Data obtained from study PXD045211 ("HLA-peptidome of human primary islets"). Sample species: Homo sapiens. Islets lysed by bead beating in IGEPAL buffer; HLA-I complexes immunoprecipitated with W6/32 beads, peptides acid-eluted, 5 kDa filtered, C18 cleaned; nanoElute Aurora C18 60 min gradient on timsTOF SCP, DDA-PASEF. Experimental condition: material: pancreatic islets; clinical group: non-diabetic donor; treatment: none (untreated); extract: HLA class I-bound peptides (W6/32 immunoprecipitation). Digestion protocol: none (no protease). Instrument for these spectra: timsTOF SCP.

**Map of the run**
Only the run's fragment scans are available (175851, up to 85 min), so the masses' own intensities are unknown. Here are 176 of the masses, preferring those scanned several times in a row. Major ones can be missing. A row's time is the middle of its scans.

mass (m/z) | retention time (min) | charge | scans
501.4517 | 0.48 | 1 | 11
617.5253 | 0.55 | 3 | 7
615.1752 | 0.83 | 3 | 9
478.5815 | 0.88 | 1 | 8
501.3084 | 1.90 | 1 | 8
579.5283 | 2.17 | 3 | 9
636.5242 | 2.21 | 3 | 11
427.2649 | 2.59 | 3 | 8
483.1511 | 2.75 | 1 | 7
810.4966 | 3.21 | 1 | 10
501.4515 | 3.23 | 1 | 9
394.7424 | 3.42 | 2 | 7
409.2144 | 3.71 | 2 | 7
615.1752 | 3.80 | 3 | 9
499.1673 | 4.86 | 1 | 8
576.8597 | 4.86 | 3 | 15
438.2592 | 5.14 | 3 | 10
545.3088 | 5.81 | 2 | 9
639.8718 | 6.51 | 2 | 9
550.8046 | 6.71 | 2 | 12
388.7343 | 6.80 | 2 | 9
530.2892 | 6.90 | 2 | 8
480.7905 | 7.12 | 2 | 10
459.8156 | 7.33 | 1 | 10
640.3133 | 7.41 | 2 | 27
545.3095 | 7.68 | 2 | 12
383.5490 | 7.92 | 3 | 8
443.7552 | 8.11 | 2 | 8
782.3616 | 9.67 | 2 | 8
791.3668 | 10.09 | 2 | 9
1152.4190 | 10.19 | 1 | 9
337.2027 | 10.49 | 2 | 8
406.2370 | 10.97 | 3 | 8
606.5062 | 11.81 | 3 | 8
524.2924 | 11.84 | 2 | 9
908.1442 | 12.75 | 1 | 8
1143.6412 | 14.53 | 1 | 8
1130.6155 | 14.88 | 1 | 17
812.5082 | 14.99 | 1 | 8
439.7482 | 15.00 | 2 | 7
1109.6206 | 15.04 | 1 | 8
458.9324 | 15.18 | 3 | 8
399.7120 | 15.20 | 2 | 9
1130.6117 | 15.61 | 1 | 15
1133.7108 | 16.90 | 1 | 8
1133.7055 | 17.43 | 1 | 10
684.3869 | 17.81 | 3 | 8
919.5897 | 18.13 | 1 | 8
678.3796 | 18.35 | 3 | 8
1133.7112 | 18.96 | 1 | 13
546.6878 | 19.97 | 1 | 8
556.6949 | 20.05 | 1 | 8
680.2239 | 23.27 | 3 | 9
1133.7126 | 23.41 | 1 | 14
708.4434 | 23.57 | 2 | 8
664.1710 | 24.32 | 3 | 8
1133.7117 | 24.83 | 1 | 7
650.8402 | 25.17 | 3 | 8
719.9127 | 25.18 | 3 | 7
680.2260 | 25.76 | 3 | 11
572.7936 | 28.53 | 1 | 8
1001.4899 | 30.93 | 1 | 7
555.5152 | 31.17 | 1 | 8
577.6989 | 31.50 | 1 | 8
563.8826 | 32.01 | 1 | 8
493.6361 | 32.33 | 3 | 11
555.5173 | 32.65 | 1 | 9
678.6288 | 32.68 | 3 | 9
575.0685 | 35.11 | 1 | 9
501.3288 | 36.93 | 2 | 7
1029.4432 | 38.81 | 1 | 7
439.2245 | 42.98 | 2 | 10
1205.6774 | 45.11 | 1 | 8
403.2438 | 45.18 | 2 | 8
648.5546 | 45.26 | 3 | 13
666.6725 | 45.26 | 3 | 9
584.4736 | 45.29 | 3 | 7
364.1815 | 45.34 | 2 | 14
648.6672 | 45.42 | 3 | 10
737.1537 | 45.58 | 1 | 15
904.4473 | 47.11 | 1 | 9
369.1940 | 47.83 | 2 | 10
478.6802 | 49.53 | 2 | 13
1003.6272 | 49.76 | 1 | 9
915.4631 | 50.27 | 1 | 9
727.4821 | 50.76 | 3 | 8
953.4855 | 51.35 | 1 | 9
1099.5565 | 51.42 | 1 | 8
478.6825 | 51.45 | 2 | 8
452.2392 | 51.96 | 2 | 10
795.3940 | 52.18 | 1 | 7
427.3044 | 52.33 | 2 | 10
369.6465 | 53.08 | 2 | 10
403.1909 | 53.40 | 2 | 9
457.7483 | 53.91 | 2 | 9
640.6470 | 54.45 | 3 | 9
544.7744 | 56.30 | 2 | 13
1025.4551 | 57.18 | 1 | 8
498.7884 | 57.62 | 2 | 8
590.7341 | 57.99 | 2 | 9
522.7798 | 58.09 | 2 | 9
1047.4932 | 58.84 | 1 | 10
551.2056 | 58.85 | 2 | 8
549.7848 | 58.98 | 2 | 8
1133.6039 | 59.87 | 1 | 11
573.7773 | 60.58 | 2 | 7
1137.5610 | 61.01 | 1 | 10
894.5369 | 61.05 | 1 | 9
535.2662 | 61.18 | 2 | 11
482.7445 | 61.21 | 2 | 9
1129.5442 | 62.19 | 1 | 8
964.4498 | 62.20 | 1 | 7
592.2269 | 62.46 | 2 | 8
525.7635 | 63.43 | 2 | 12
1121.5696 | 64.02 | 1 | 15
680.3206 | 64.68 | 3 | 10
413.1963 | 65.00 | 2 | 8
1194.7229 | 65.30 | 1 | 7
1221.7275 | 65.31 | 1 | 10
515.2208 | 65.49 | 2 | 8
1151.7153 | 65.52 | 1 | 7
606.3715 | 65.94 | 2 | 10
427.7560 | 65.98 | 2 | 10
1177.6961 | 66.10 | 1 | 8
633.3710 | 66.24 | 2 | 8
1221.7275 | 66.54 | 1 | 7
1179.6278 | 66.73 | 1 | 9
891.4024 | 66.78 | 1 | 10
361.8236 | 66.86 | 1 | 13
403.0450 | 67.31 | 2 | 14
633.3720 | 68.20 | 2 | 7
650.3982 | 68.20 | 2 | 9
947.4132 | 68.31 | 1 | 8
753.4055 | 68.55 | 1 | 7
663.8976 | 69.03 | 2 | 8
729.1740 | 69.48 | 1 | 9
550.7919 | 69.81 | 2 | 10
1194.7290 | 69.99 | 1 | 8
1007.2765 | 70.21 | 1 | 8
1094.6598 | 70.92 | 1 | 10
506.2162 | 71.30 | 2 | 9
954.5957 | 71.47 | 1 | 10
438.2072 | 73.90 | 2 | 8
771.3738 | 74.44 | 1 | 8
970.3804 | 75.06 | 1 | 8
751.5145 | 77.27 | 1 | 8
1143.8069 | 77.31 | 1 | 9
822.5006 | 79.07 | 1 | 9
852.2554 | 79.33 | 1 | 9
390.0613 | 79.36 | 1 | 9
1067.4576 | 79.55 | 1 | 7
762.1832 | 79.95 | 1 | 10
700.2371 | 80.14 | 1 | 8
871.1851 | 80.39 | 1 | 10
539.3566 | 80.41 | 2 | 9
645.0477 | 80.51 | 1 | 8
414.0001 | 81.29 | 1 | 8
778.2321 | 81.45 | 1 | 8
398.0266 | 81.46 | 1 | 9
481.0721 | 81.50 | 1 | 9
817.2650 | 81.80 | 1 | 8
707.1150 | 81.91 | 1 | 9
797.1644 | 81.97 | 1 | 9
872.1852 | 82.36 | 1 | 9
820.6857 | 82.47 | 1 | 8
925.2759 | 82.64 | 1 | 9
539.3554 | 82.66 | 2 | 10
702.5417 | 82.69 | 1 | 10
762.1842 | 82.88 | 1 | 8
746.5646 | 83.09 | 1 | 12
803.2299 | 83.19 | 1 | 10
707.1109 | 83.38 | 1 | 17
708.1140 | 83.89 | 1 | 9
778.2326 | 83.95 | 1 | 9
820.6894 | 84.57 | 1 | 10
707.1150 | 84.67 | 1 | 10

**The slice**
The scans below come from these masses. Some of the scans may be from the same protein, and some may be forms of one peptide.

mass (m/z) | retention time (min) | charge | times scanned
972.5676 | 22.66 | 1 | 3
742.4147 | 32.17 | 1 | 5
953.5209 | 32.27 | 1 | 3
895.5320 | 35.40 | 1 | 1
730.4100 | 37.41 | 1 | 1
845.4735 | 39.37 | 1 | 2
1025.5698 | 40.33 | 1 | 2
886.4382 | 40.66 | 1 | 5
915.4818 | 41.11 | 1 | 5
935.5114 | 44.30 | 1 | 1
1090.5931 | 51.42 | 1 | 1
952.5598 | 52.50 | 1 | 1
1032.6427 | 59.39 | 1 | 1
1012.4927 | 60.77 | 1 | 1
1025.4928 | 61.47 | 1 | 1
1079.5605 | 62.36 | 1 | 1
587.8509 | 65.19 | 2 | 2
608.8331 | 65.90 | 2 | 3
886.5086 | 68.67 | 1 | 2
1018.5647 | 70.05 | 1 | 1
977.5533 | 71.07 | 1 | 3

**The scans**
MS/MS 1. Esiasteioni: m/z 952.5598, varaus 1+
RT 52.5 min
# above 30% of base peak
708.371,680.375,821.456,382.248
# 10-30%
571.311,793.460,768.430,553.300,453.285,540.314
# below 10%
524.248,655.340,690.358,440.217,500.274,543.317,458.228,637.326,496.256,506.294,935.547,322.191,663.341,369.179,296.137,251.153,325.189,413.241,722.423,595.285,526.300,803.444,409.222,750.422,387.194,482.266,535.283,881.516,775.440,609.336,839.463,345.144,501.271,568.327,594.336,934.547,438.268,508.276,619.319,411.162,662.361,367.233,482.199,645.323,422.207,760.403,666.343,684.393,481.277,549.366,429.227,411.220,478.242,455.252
Fragment annotation:
y_3	382.25
y_4	453.29
y_5	540.31
y_6	655.34
y_7	768.43
y_8	881.52
b_4	413.24
b_5	500.27
b_6	571.31
b_7	708.37
b_8	821.46
y_7-H2O	750.42
b_5-H2O	482.27
b_6-H2O	553.30
b_7-H2O	690.36
b_8-H2O	803.44
a_6	543.32
a_7	680.38
a_8	793.46
p-H2O	934.55
int HL	251.15
int SAH	296.14
int AHL	322.19
int LDSA	387.19
int SAHL	409.22
int DSAH	411.16
b_5 13C	501.27
Peptide call: ALLDSAHLL
Probability correct: 99%
Close rivals: none found

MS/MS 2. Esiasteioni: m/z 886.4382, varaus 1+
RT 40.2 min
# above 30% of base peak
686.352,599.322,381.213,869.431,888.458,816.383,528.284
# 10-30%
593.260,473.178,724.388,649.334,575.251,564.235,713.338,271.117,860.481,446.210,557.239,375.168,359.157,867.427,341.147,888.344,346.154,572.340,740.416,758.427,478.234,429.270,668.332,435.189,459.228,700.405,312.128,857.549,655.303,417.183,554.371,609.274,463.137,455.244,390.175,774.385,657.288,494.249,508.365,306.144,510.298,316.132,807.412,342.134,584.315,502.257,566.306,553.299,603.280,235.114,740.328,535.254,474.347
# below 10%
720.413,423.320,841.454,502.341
Fragment annotation:
y_3	381.21
y_4	528.28
y_5	599.32
y_6	686.35
b_4	359.16
b_6	593.26
b_7	740.33
b_4-H2O	341.15
b_6-H2O	575.25
int SAF	306.14
int ESAF	435.19
Peptide call: AESAFSFK
Probability correct: 99%
Close rivals: none found

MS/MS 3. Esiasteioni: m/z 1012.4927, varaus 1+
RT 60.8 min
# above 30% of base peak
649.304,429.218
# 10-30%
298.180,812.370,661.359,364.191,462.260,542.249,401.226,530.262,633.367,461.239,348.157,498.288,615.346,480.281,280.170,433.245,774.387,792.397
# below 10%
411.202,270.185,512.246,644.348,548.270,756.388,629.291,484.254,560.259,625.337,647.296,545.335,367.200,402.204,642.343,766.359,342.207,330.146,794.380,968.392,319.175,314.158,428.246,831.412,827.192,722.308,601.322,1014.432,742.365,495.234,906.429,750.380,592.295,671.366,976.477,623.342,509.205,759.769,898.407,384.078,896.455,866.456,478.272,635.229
Fragment annotation:
y_6	649.30
y_7	812.37
b_3	364.19
b_4	461.24
b_5	548.27
b_6	661.36
b_7	792.40
b_5-H2O	530.26
b_7-H2O	774.39
a_4	433.25
a_6	633.37
int PSI-H2O	280.17
int PSI	298.18
int YPS-H2O	330.15
int YPS	348.16
int PSIM	429.22
int PSIMM	560.26
Peptide call: SLYPSIMMA
Probability correct: 99%
Close rivals: none found

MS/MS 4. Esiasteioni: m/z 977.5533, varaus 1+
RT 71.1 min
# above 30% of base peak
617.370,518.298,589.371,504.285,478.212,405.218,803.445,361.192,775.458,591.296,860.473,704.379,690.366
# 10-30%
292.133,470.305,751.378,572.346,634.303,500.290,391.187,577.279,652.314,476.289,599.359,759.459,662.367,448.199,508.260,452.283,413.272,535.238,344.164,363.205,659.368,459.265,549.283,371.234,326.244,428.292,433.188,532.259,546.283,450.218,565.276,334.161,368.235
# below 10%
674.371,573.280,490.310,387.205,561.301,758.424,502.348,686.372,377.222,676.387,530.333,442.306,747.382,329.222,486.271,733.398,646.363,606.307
Fragment annotation:
y_3	361.19
y_4	508.26
y_5	565.28
y_6	652.31
y_7	751.38
b_3	326.24
b_4	413.27
b_5	470.31
b_6	617.37
b_7	803.45
b_8	860.47
y_6-H2O	634.30
y_7-H2O	733.40
b_5-H2O	452.28
b_6-H2O	599.36
a_5	442.31
a_6	589.37
a_7	775.46
int SGF	292.13
int GFWG	448.20
int SGFW	478.21
Peptide call: LLVSGFWGV
Probability correct: 99%
Close rivals: none found

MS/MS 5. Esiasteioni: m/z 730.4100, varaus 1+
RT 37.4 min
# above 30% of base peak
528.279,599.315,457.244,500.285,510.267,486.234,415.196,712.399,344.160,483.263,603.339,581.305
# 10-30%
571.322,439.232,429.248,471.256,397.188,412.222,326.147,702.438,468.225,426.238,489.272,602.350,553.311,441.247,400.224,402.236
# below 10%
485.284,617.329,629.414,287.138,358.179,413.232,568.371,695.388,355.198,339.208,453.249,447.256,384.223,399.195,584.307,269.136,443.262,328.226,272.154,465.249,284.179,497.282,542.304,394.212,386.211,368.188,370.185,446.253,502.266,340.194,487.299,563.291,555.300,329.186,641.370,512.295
Fragment annotation:
y_5	402.24
y_6	489.27
y_7	602.35
b_4	329.19
b_5	386.21
b_6	457.24
b_7	528.28
b_8	599.32
y_6-H2O	471.26
b_5-H2O	368.19
b_6-H2O	439.23
b_7-H2O	510.27
b_8-H2O	581.31
a_6	429.25
a_7	500.29
a_8	571.32
p-H2O	712.40
int SGAA	287.14
Peptide call: GALSGAAAL
Probability correct: 99%
Close rivals: none found

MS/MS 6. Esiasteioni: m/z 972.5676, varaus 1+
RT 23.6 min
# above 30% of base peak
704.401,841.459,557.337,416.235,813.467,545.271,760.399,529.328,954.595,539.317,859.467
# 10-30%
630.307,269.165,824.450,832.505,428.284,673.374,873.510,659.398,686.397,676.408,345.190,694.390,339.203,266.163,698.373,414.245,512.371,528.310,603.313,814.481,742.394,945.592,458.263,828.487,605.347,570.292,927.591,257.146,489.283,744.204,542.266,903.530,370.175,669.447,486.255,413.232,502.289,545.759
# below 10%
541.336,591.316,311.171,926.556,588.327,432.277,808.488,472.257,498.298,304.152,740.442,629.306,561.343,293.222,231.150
Fragment annotation:
y_2	269.17
y_3	416.24
y_4	545.27
y_5	673.37
y_6	760.40
y_7	873.51
b_4	428.28
b_5	557.34
b_6	704.40
b_7	841.46
y_6-H2O	742.39
b_5-H2O	539.32
b_6-H2O	686.40
b_7-NH3	824.45
a_6	676.41
a_7	813.47
int LSKE	458.26
a_7 13C	814.48
Peptide call: VLSKEFHL
Probability correct: 99%
Close rivals: none found

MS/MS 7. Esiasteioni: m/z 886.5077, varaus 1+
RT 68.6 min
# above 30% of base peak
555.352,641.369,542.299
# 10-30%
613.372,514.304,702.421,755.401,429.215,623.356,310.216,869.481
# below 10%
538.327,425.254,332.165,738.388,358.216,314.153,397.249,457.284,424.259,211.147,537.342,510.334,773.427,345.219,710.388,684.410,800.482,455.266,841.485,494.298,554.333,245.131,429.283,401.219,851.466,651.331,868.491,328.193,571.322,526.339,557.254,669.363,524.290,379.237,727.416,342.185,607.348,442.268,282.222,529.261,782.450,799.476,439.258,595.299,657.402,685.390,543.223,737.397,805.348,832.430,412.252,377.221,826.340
Fragment annotation:
y_5	555.35
y_6	702.42
y_7	799.48
b_3	332.17
b_4	429.22
b_5	542.30
b_6	641.37
y_5-NH3	538.33
y_6-NH3	685.39
y_7-NH3	782.45
b_5-H2O	524.29
b_6-H2O	623.36
b_7-H2O	737.40
b_7-NH3	738.39
a_4	401.22
a_5	514.30
a_6	613.37
p-H2O	868.49
p-NH3	869.48
int PL	211.15
int PF	245.13
int PLV	310.22
int PFP	342.19
int FPL	358.22
int PLVN	424.26
int PFPL	455.27
int FPLV	457.28
int PFPLV	554.33
Peptide call: SPFPLVNL
Probability correct: 99%
Close rivals: none found

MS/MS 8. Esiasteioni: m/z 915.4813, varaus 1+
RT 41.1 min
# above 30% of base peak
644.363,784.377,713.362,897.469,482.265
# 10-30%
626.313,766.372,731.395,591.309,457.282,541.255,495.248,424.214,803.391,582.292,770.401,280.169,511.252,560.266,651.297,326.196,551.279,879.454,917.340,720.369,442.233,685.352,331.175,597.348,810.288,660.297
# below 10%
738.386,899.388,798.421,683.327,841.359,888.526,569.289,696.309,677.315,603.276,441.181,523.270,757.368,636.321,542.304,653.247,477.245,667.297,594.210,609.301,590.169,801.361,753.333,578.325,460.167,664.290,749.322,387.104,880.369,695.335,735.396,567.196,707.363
Fragment annotation:
y_7	644.36
y_8	731.40
b_5	482.27
b_6	569.29
b_7	626.31
b_8	713.36
b_9	784.38
b_6-H2O	551.28
b_8-H2O	695.34
b_9-H2O	766.37
a_8	685.35
p-H2O	897.47
int PLSGS	442.23
Peptide call: SPSPLSGSAL
Probability correct: 99%
Close rivals: none found

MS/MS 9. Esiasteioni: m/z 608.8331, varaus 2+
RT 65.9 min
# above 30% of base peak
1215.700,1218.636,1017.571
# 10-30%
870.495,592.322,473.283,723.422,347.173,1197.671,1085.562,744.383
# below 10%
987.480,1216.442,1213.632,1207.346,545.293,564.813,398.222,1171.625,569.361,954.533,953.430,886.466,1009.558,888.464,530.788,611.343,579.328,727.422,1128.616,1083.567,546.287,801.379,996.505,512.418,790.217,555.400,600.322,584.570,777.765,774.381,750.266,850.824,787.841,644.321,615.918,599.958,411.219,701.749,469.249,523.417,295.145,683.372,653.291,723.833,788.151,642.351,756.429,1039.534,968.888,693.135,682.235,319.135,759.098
Fragment annotation:
y_4	473.28
y_6	723.42
y_7	870.50
y_8	1017.57
b_3	347.17
b_6	744.38
b_8	954.53
b_9	1085.56
y_9-NH3	1128.62
y_9-NH3++	564.81
b_8-NH3++	469.25
p-NH3++	600.32
int FIH	398.22
int FFIH	545.29
int FFIH 13C	546.29
Peptide call: AQFFIHPLMI
Probability correct: 99%
Close rivals: none found

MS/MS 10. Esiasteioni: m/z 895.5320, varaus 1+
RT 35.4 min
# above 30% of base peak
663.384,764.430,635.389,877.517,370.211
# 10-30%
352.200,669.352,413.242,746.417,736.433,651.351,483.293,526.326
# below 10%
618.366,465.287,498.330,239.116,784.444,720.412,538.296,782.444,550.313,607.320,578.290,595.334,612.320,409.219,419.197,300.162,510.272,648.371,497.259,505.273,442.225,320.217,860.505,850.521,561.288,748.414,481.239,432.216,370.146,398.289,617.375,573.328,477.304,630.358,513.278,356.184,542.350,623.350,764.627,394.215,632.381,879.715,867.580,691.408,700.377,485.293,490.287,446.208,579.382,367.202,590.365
Fragment annotation:
y_3	370.21
y_4	483.29
y_6	669.35
y_7	782.44
b_4	413.24
b_5	526.33
b_6	663.38
b_7	764.43
y_3-H2O	352.20
y_4-H2O	465.29
y_6-H2O	651.35
b_7-H2O	746.42
a_5	498.33
a_6	635.39
a_7	736.43
p-H2O	877.52
int HT	239.12
int ELHT	481.24
Peptide call: LLGELHTL
Probability correct: 98%
Close rivals: none found

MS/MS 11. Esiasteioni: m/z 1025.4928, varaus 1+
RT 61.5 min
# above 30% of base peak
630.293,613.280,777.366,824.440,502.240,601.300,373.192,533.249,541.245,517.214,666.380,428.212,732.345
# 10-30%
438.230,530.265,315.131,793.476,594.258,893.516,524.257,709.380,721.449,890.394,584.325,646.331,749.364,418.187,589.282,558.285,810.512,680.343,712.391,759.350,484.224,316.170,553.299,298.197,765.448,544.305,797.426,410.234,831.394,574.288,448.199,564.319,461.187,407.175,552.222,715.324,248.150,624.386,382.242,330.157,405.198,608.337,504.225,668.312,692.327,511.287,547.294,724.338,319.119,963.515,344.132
Fragment annotation:
y_4	524.26
b_3	316.17
b_4	373.19
b_5	502.24
b_6	630.29
b_7	777.37
b_5-H2O	484.22
b_7-H2O	759.35
b_8-H2O	890.39
a_7	749.36
int GEQ	315.13
int QFM	407.18
int LGEQ	428.21
Peptide call: AMLGEQFMV
Probability correct: 99%
Close rivals: none found

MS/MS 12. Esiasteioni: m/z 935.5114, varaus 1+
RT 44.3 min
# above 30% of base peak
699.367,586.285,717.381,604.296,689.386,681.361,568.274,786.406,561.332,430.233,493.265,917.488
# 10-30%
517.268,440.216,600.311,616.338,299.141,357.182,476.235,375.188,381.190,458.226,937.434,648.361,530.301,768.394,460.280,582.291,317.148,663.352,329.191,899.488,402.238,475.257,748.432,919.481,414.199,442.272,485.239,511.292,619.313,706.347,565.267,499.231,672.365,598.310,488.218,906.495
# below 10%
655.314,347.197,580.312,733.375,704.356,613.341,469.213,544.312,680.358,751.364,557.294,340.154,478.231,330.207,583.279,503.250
Fragment annotation:
y_4	460.28
y_5	561.33
y_6	648.36
b_4	375.19
b_5	476.24
b_6	604.30
b_7	717.38
y_4-H2O	442.27
b_4-H2O	357.18
b_5-H2O	458.23
b_6-H2O	586.29
b_7-H2O	699.37
b_8-H2O	786.41
a_4	347.20
a_7	689.39
p-H2O	917.49
int STQ-H2O	299.14
int STQ	317.15
int STQL	430.23
Peptide call: TSVSTQLSL
Probability correct: 98%
Close rivals: none found

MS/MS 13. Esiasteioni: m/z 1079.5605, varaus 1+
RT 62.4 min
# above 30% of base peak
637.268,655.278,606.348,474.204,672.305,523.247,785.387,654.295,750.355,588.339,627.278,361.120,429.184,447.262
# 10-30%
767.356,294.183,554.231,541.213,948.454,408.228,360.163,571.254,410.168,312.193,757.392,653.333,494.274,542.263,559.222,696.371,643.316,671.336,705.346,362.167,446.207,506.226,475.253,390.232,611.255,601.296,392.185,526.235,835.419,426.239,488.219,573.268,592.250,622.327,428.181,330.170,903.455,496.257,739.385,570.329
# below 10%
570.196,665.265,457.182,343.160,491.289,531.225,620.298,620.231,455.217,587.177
Fragment annotation:
y_5	606.35
y_7	835.42
b_3	360.16
b_4	474.20
b_5	571.25
b_6	672.31
b_7	785.39
b_8	948.45
y_4-H2O	491.29
y_5-H2O	588.34
b_4-NH3	457.18
b_5-NH3	554.23
b_6-H2O	654.30
b_6-NH3	655.28
a_4	446.21
a_7	757.39
int PTL-H2O	294.18
int PTL	312.19
int MDN	361.12
int NPTL	426.24
int DNPT	428.18
int PTLY	475.25
Peptide call: LMDNPTLYL
Probability correct: 99%
Close rivals: none found

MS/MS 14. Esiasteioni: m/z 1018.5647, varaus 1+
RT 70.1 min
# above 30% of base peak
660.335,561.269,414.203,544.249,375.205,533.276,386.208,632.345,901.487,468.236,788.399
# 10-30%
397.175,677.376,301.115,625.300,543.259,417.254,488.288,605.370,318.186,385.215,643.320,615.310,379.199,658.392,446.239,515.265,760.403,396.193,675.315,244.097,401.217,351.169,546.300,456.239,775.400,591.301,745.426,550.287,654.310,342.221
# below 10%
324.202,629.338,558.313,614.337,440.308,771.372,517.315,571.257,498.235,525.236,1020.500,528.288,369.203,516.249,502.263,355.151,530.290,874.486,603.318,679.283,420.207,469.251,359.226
Fragment annotation:
y_3	359.23
y_5	605.37
b_2	244.10
b_3	301.12
b_4	414.20
b_5	561.27
b_6	660.34
b_7	788.40
b_8	901.49
b_4-H2O	396.19
b_4-NH3	397.18
b_5-H2O	543.26
b_5-NH3	544.25
b_6-NH3	643.32
b_7-NH3	771.37
a_4	386.21
a_5	533.28
a_6	632.35
a_7	760.40
int GLF	318.19
int FVQ	375.21
int GLFV	417.25
int QGLF	446.24
int LFVQ	488.29
Peptide call: DQGLFVQLV
Probability correct: 99%
Close rivals: none found

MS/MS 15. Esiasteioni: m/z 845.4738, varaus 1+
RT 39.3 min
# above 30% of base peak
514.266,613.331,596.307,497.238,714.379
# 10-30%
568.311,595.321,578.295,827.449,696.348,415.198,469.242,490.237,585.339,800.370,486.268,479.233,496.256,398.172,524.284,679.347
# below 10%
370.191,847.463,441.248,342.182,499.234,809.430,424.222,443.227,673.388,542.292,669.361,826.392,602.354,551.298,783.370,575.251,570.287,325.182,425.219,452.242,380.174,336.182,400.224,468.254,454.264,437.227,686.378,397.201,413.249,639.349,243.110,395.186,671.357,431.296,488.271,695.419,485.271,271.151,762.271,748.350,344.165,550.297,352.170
Fragment annotation:
y_4	431.30
y_6	602.35
y_7	673.39
b_5	415.20
b_6	514.27
b_7	613.33
b_8	714.38
y_6-NH3	585.34
b_5-NH3	398.17
b_6-H2O	496.26
b_6-NH3	497.24
b_7-H2O	595.32
b_7-NH3	596.31
a_6	486.27
a_8	686.38
p-H2O	827.45
int AGN	243.11
int AGNV	342.18
Peptide call: ATAGNVVTL
Probability correct: 85%
Close rivals: NKDGVVTI (prob. 15%)

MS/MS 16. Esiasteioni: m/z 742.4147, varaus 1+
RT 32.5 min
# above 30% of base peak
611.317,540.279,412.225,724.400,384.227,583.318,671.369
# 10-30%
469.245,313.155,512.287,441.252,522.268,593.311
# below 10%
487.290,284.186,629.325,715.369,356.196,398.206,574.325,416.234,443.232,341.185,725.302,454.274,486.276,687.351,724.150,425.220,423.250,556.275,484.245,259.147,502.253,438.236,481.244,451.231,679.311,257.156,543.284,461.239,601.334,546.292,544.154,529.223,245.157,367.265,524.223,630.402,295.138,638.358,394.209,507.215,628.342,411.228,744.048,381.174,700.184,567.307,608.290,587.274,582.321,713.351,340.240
Fragment annotation:
y_7	574.33
y_8	671.37
b_5	398.21
b_6	469.25
b_7	540.28
b_8	611.32
b_6-H2O	451.23
b_7-H2O	522.27
b_8-H2O	593.31
a_6	441.25
a_7	512.29
a_8	583.32
p-H2O	724.40
Peptide call: APASAAAAL
Probability correct: 55%
Close rivals: PAASAAAAL (prob. 35%)

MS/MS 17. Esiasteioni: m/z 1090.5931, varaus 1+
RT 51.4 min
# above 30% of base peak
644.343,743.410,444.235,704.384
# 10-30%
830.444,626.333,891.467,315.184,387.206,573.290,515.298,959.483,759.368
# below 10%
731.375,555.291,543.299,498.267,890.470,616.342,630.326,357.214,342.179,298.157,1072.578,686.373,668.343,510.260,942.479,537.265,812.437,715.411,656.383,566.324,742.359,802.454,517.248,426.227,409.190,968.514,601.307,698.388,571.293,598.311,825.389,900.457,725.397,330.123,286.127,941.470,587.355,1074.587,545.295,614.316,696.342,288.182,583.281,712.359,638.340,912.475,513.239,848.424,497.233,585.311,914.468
Fragment annotation:
y_6	704.38
y_7	890.47
b_3	387.21
b_4	515.30
b_5	644.34
b_6	743.41
b_7	830.44
b_8	959.48
y_6-H2O	686.37
b_4-NH3	498.27
b_5-H2O	626.33
b_6-H2O	725.40
b_7-H2O	812.44
b_8-H2O	941.47
a_5	616.34
a_6	715.41
a_7	802.45
p-H2O	1072.58
int WK	315.18
int KEV	357.21
int WKEV	543.30
Peptide call: SLWKEVSEL
Probability correct: 99%
Close rivals: none found

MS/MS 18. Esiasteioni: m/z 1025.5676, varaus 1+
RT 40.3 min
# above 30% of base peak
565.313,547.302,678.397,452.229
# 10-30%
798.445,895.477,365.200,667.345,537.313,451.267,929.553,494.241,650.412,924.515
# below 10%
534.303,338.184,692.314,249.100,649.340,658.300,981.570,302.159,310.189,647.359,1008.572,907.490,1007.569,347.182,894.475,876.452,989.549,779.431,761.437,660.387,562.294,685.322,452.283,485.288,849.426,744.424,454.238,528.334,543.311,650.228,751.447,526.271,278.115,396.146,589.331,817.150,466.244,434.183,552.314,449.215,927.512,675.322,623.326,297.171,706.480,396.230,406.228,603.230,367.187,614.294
Fragment annotation:
y_7	798.45
b_3	365.20
b_4	452.23
b_5	565.31
b_6	678.40
b_8	894.48
b_5-H2O	547.30
b_6-H2O	660.39
b_7-H2O	761.44
b_8-H2O	876.45
a_5	537.31
a_6	650.41
p-H2O	1007.57
int HSI	338.18
int HSII	451.27
int QHSI	466.24
p-H2O 13C	1008.57
Peptide call: VQHSIITDL
Probability correct: 99%
Close rivals: none found

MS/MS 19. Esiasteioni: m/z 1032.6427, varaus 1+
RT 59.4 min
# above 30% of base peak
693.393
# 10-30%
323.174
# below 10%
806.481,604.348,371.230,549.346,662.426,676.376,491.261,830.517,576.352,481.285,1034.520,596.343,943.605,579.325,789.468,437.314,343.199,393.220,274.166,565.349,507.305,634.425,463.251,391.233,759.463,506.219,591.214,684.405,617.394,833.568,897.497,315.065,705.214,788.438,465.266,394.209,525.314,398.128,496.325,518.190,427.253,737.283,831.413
Fragment annotation:
y_4	371.23
y_6	596.34
y_7	693.39
y_8	806.48
b_4	437.31
b_6	662.43
b_8	830.52
b_9	943.61
y_7-NH3	676.38
a_6	634.43
int PPQ	323.17
int PQPA	394.21
int PPQPA	491.26
int PPQPAL	604.35
Peptide call: LLLPPQPALA
Probability correct: 99%
Close rivals: none found

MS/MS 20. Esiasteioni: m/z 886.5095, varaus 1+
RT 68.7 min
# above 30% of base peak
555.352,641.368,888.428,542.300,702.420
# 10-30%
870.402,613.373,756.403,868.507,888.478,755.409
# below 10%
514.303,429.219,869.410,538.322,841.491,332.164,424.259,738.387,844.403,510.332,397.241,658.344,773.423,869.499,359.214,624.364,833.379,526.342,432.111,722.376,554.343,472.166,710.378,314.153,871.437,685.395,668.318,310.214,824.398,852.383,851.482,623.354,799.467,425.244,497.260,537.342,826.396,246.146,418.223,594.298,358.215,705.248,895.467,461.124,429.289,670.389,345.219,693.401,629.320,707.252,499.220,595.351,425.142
The same precursor as scan 7 and at about the same time. The peaks in common include scan 7's b_3, b_4, b_5, b_6, y_5, y_6 and y_7.
Fragment annotation:
y_2	246.15
y_3	345.22
y_5	555.35
y_6	702.42
y_7	799.47
b_3	332.16
b_4	429.22
b_5	542.30
b_6	641.37
b_7	755.41
y_5-NH3	538.32
y_6-NH3	685.40
b_6-H2O	623.35
b_7-NH3	738.39
a_5	514.30
a_6	613.37
p-H2O	868.51
int PLV	310.21
int FPL	358.22
int PLVN	424.26
int PFPLV	554.34
p-H2O 13C	869.50
Peptide call: SPFPLVNL
Probability correct: 99%
Close rivals: none found

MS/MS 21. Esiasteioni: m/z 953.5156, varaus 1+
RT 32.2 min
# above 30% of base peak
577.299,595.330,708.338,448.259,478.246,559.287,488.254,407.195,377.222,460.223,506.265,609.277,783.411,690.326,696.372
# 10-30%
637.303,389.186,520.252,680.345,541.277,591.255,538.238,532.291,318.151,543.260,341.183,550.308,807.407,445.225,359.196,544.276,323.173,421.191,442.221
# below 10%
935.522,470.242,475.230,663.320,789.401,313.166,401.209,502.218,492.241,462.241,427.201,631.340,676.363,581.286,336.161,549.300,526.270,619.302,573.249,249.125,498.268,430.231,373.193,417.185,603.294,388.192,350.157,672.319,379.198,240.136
Fragment annotation:
y_3	377.22
y_4	448.26
y_5	595.33
y_6	696.37
y_7	783.41
b_4	359.20
b_5	506.27
b_6	577.30
b_7	708.34
b_8	807.41
b_4-H2O	341.18
b_5-H2O	488.25
b_6-H2O	559.29
b_7-H2O	690.33
b_8-H2O	789.40
a_6	549.30
a_7	680.35
int TF	249.13
int STF-H2O	318.15
int STF	336.16
int FAM	350.16
int STFA	407.20
Peptide call: AVSTFAMVK
Probability correct: 99%
Close rivals: none found

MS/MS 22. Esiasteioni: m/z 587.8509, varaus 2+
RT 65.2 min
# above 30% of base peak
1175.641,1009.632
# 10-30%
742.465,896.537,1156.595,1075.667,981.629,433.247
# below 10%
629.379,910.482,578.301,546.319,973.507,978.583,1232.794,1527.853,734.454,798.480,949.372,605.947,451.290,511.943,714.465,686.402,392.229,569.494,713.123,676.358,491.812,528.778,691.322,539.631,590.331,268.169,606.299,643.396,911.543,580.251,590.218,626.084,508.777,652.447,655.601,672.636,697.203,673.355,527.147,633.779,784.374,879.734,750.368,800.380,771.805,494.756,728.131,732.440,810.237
Fragment annotation:
y_4	433.25
y_8	978.58
b_5	629.38
b_6	742.47
b_8	896.54
b_9	1009.63
y_7-NH3	798.48
a_6	714.47
a_9	981.63
int LPG	268.17
int PYRLL	643.40
Peptide call: VPYRLLPGIF
Probability correct: 99%
Close rivals: none found

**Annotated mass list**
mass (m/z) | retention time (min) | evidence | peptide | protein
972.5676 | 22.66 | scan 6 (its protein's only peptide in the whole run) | VLSKEFHL | SET (rests on one peptide)
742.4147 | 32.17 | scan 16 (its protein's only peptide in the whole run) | APASAAAAL (uncertain) | EFCC1, if the peptide is right (rests on one peptide)
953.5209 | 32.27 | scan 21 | AVSTFAMVK | DHCR7
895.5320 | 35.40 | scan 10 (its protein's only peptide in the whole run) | LLGELHTL | PCM1 (rests on one peptide)
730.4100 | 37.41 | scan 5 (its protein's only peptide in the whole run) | GALSGAAAL | TMEM256 (rests on one peptide)
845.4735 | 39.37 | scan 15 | ATAGNVVTL | SDCBP2
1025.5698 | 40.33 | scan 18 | VQHSIITDL | POLD1
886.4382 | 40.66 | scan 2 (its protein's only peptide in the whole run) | AESAFSFK | COPS8 (rests on one peptide)
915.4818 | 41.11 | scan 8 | SPSPLSGSAL | TAF6
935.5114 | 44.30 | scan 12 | TSVSTQLSL | SMIM30
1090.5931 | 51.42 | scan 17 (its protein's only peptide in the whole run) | SLWKEVSEL | HSF2 (rests on one peptide)
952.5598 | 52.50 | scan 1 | ALLDSAHLL | AP3D1
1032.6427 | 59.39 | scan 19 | LLLPPQPALA | ACE
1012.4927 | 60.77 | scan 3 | SLYPSIMMA | POLD1
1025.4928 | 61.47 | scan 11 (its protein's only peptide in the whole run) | AMLGEQFMV | EIF4E2 (rests on one peptide)
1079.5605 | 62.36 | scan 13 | LMDNPTLYL | TAF6
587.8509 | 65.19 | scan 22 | VPYRLLPGIF | DHCR7
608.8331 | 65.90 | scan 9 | AQFFIHPLMI | NRDC
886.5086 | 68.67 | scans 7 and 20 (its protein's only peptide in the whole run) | SPFPLVNL | BCL3 (rests on one peptide)
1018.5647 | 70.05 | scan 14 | DQGLFVQLV | SDCBP2
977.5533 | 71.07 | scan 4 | LLVSGFWGV | DHCR7

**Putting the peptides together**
- Scans 3 and 18: 2 peptides of DNA polymerase delta catalytic subunit (POLD1, P28340). These scans cover residues 489-497 and 605-613 of its 1107 residues.
- Scans 4, 21 and 22: 3 peptides of 7-dehydrocholesterol reductase (DHCR7, Q9UBM7). These scans cover residues 190-198, 394-402 and 466-475 of its 475 residues.
- Scans 8 and 13: 2 peptides of Transcription initiation factor TFIID subunit 6 (TAF6, P49848). These scans cover residues 289-297 and 634-643 of its 677 residues.
- Scans 14 and 15: 2 peptides of Syntenin-2 (SDCBP2, Q9H190). These scans cover residues 127-135 and 253-261 of its 292 residues.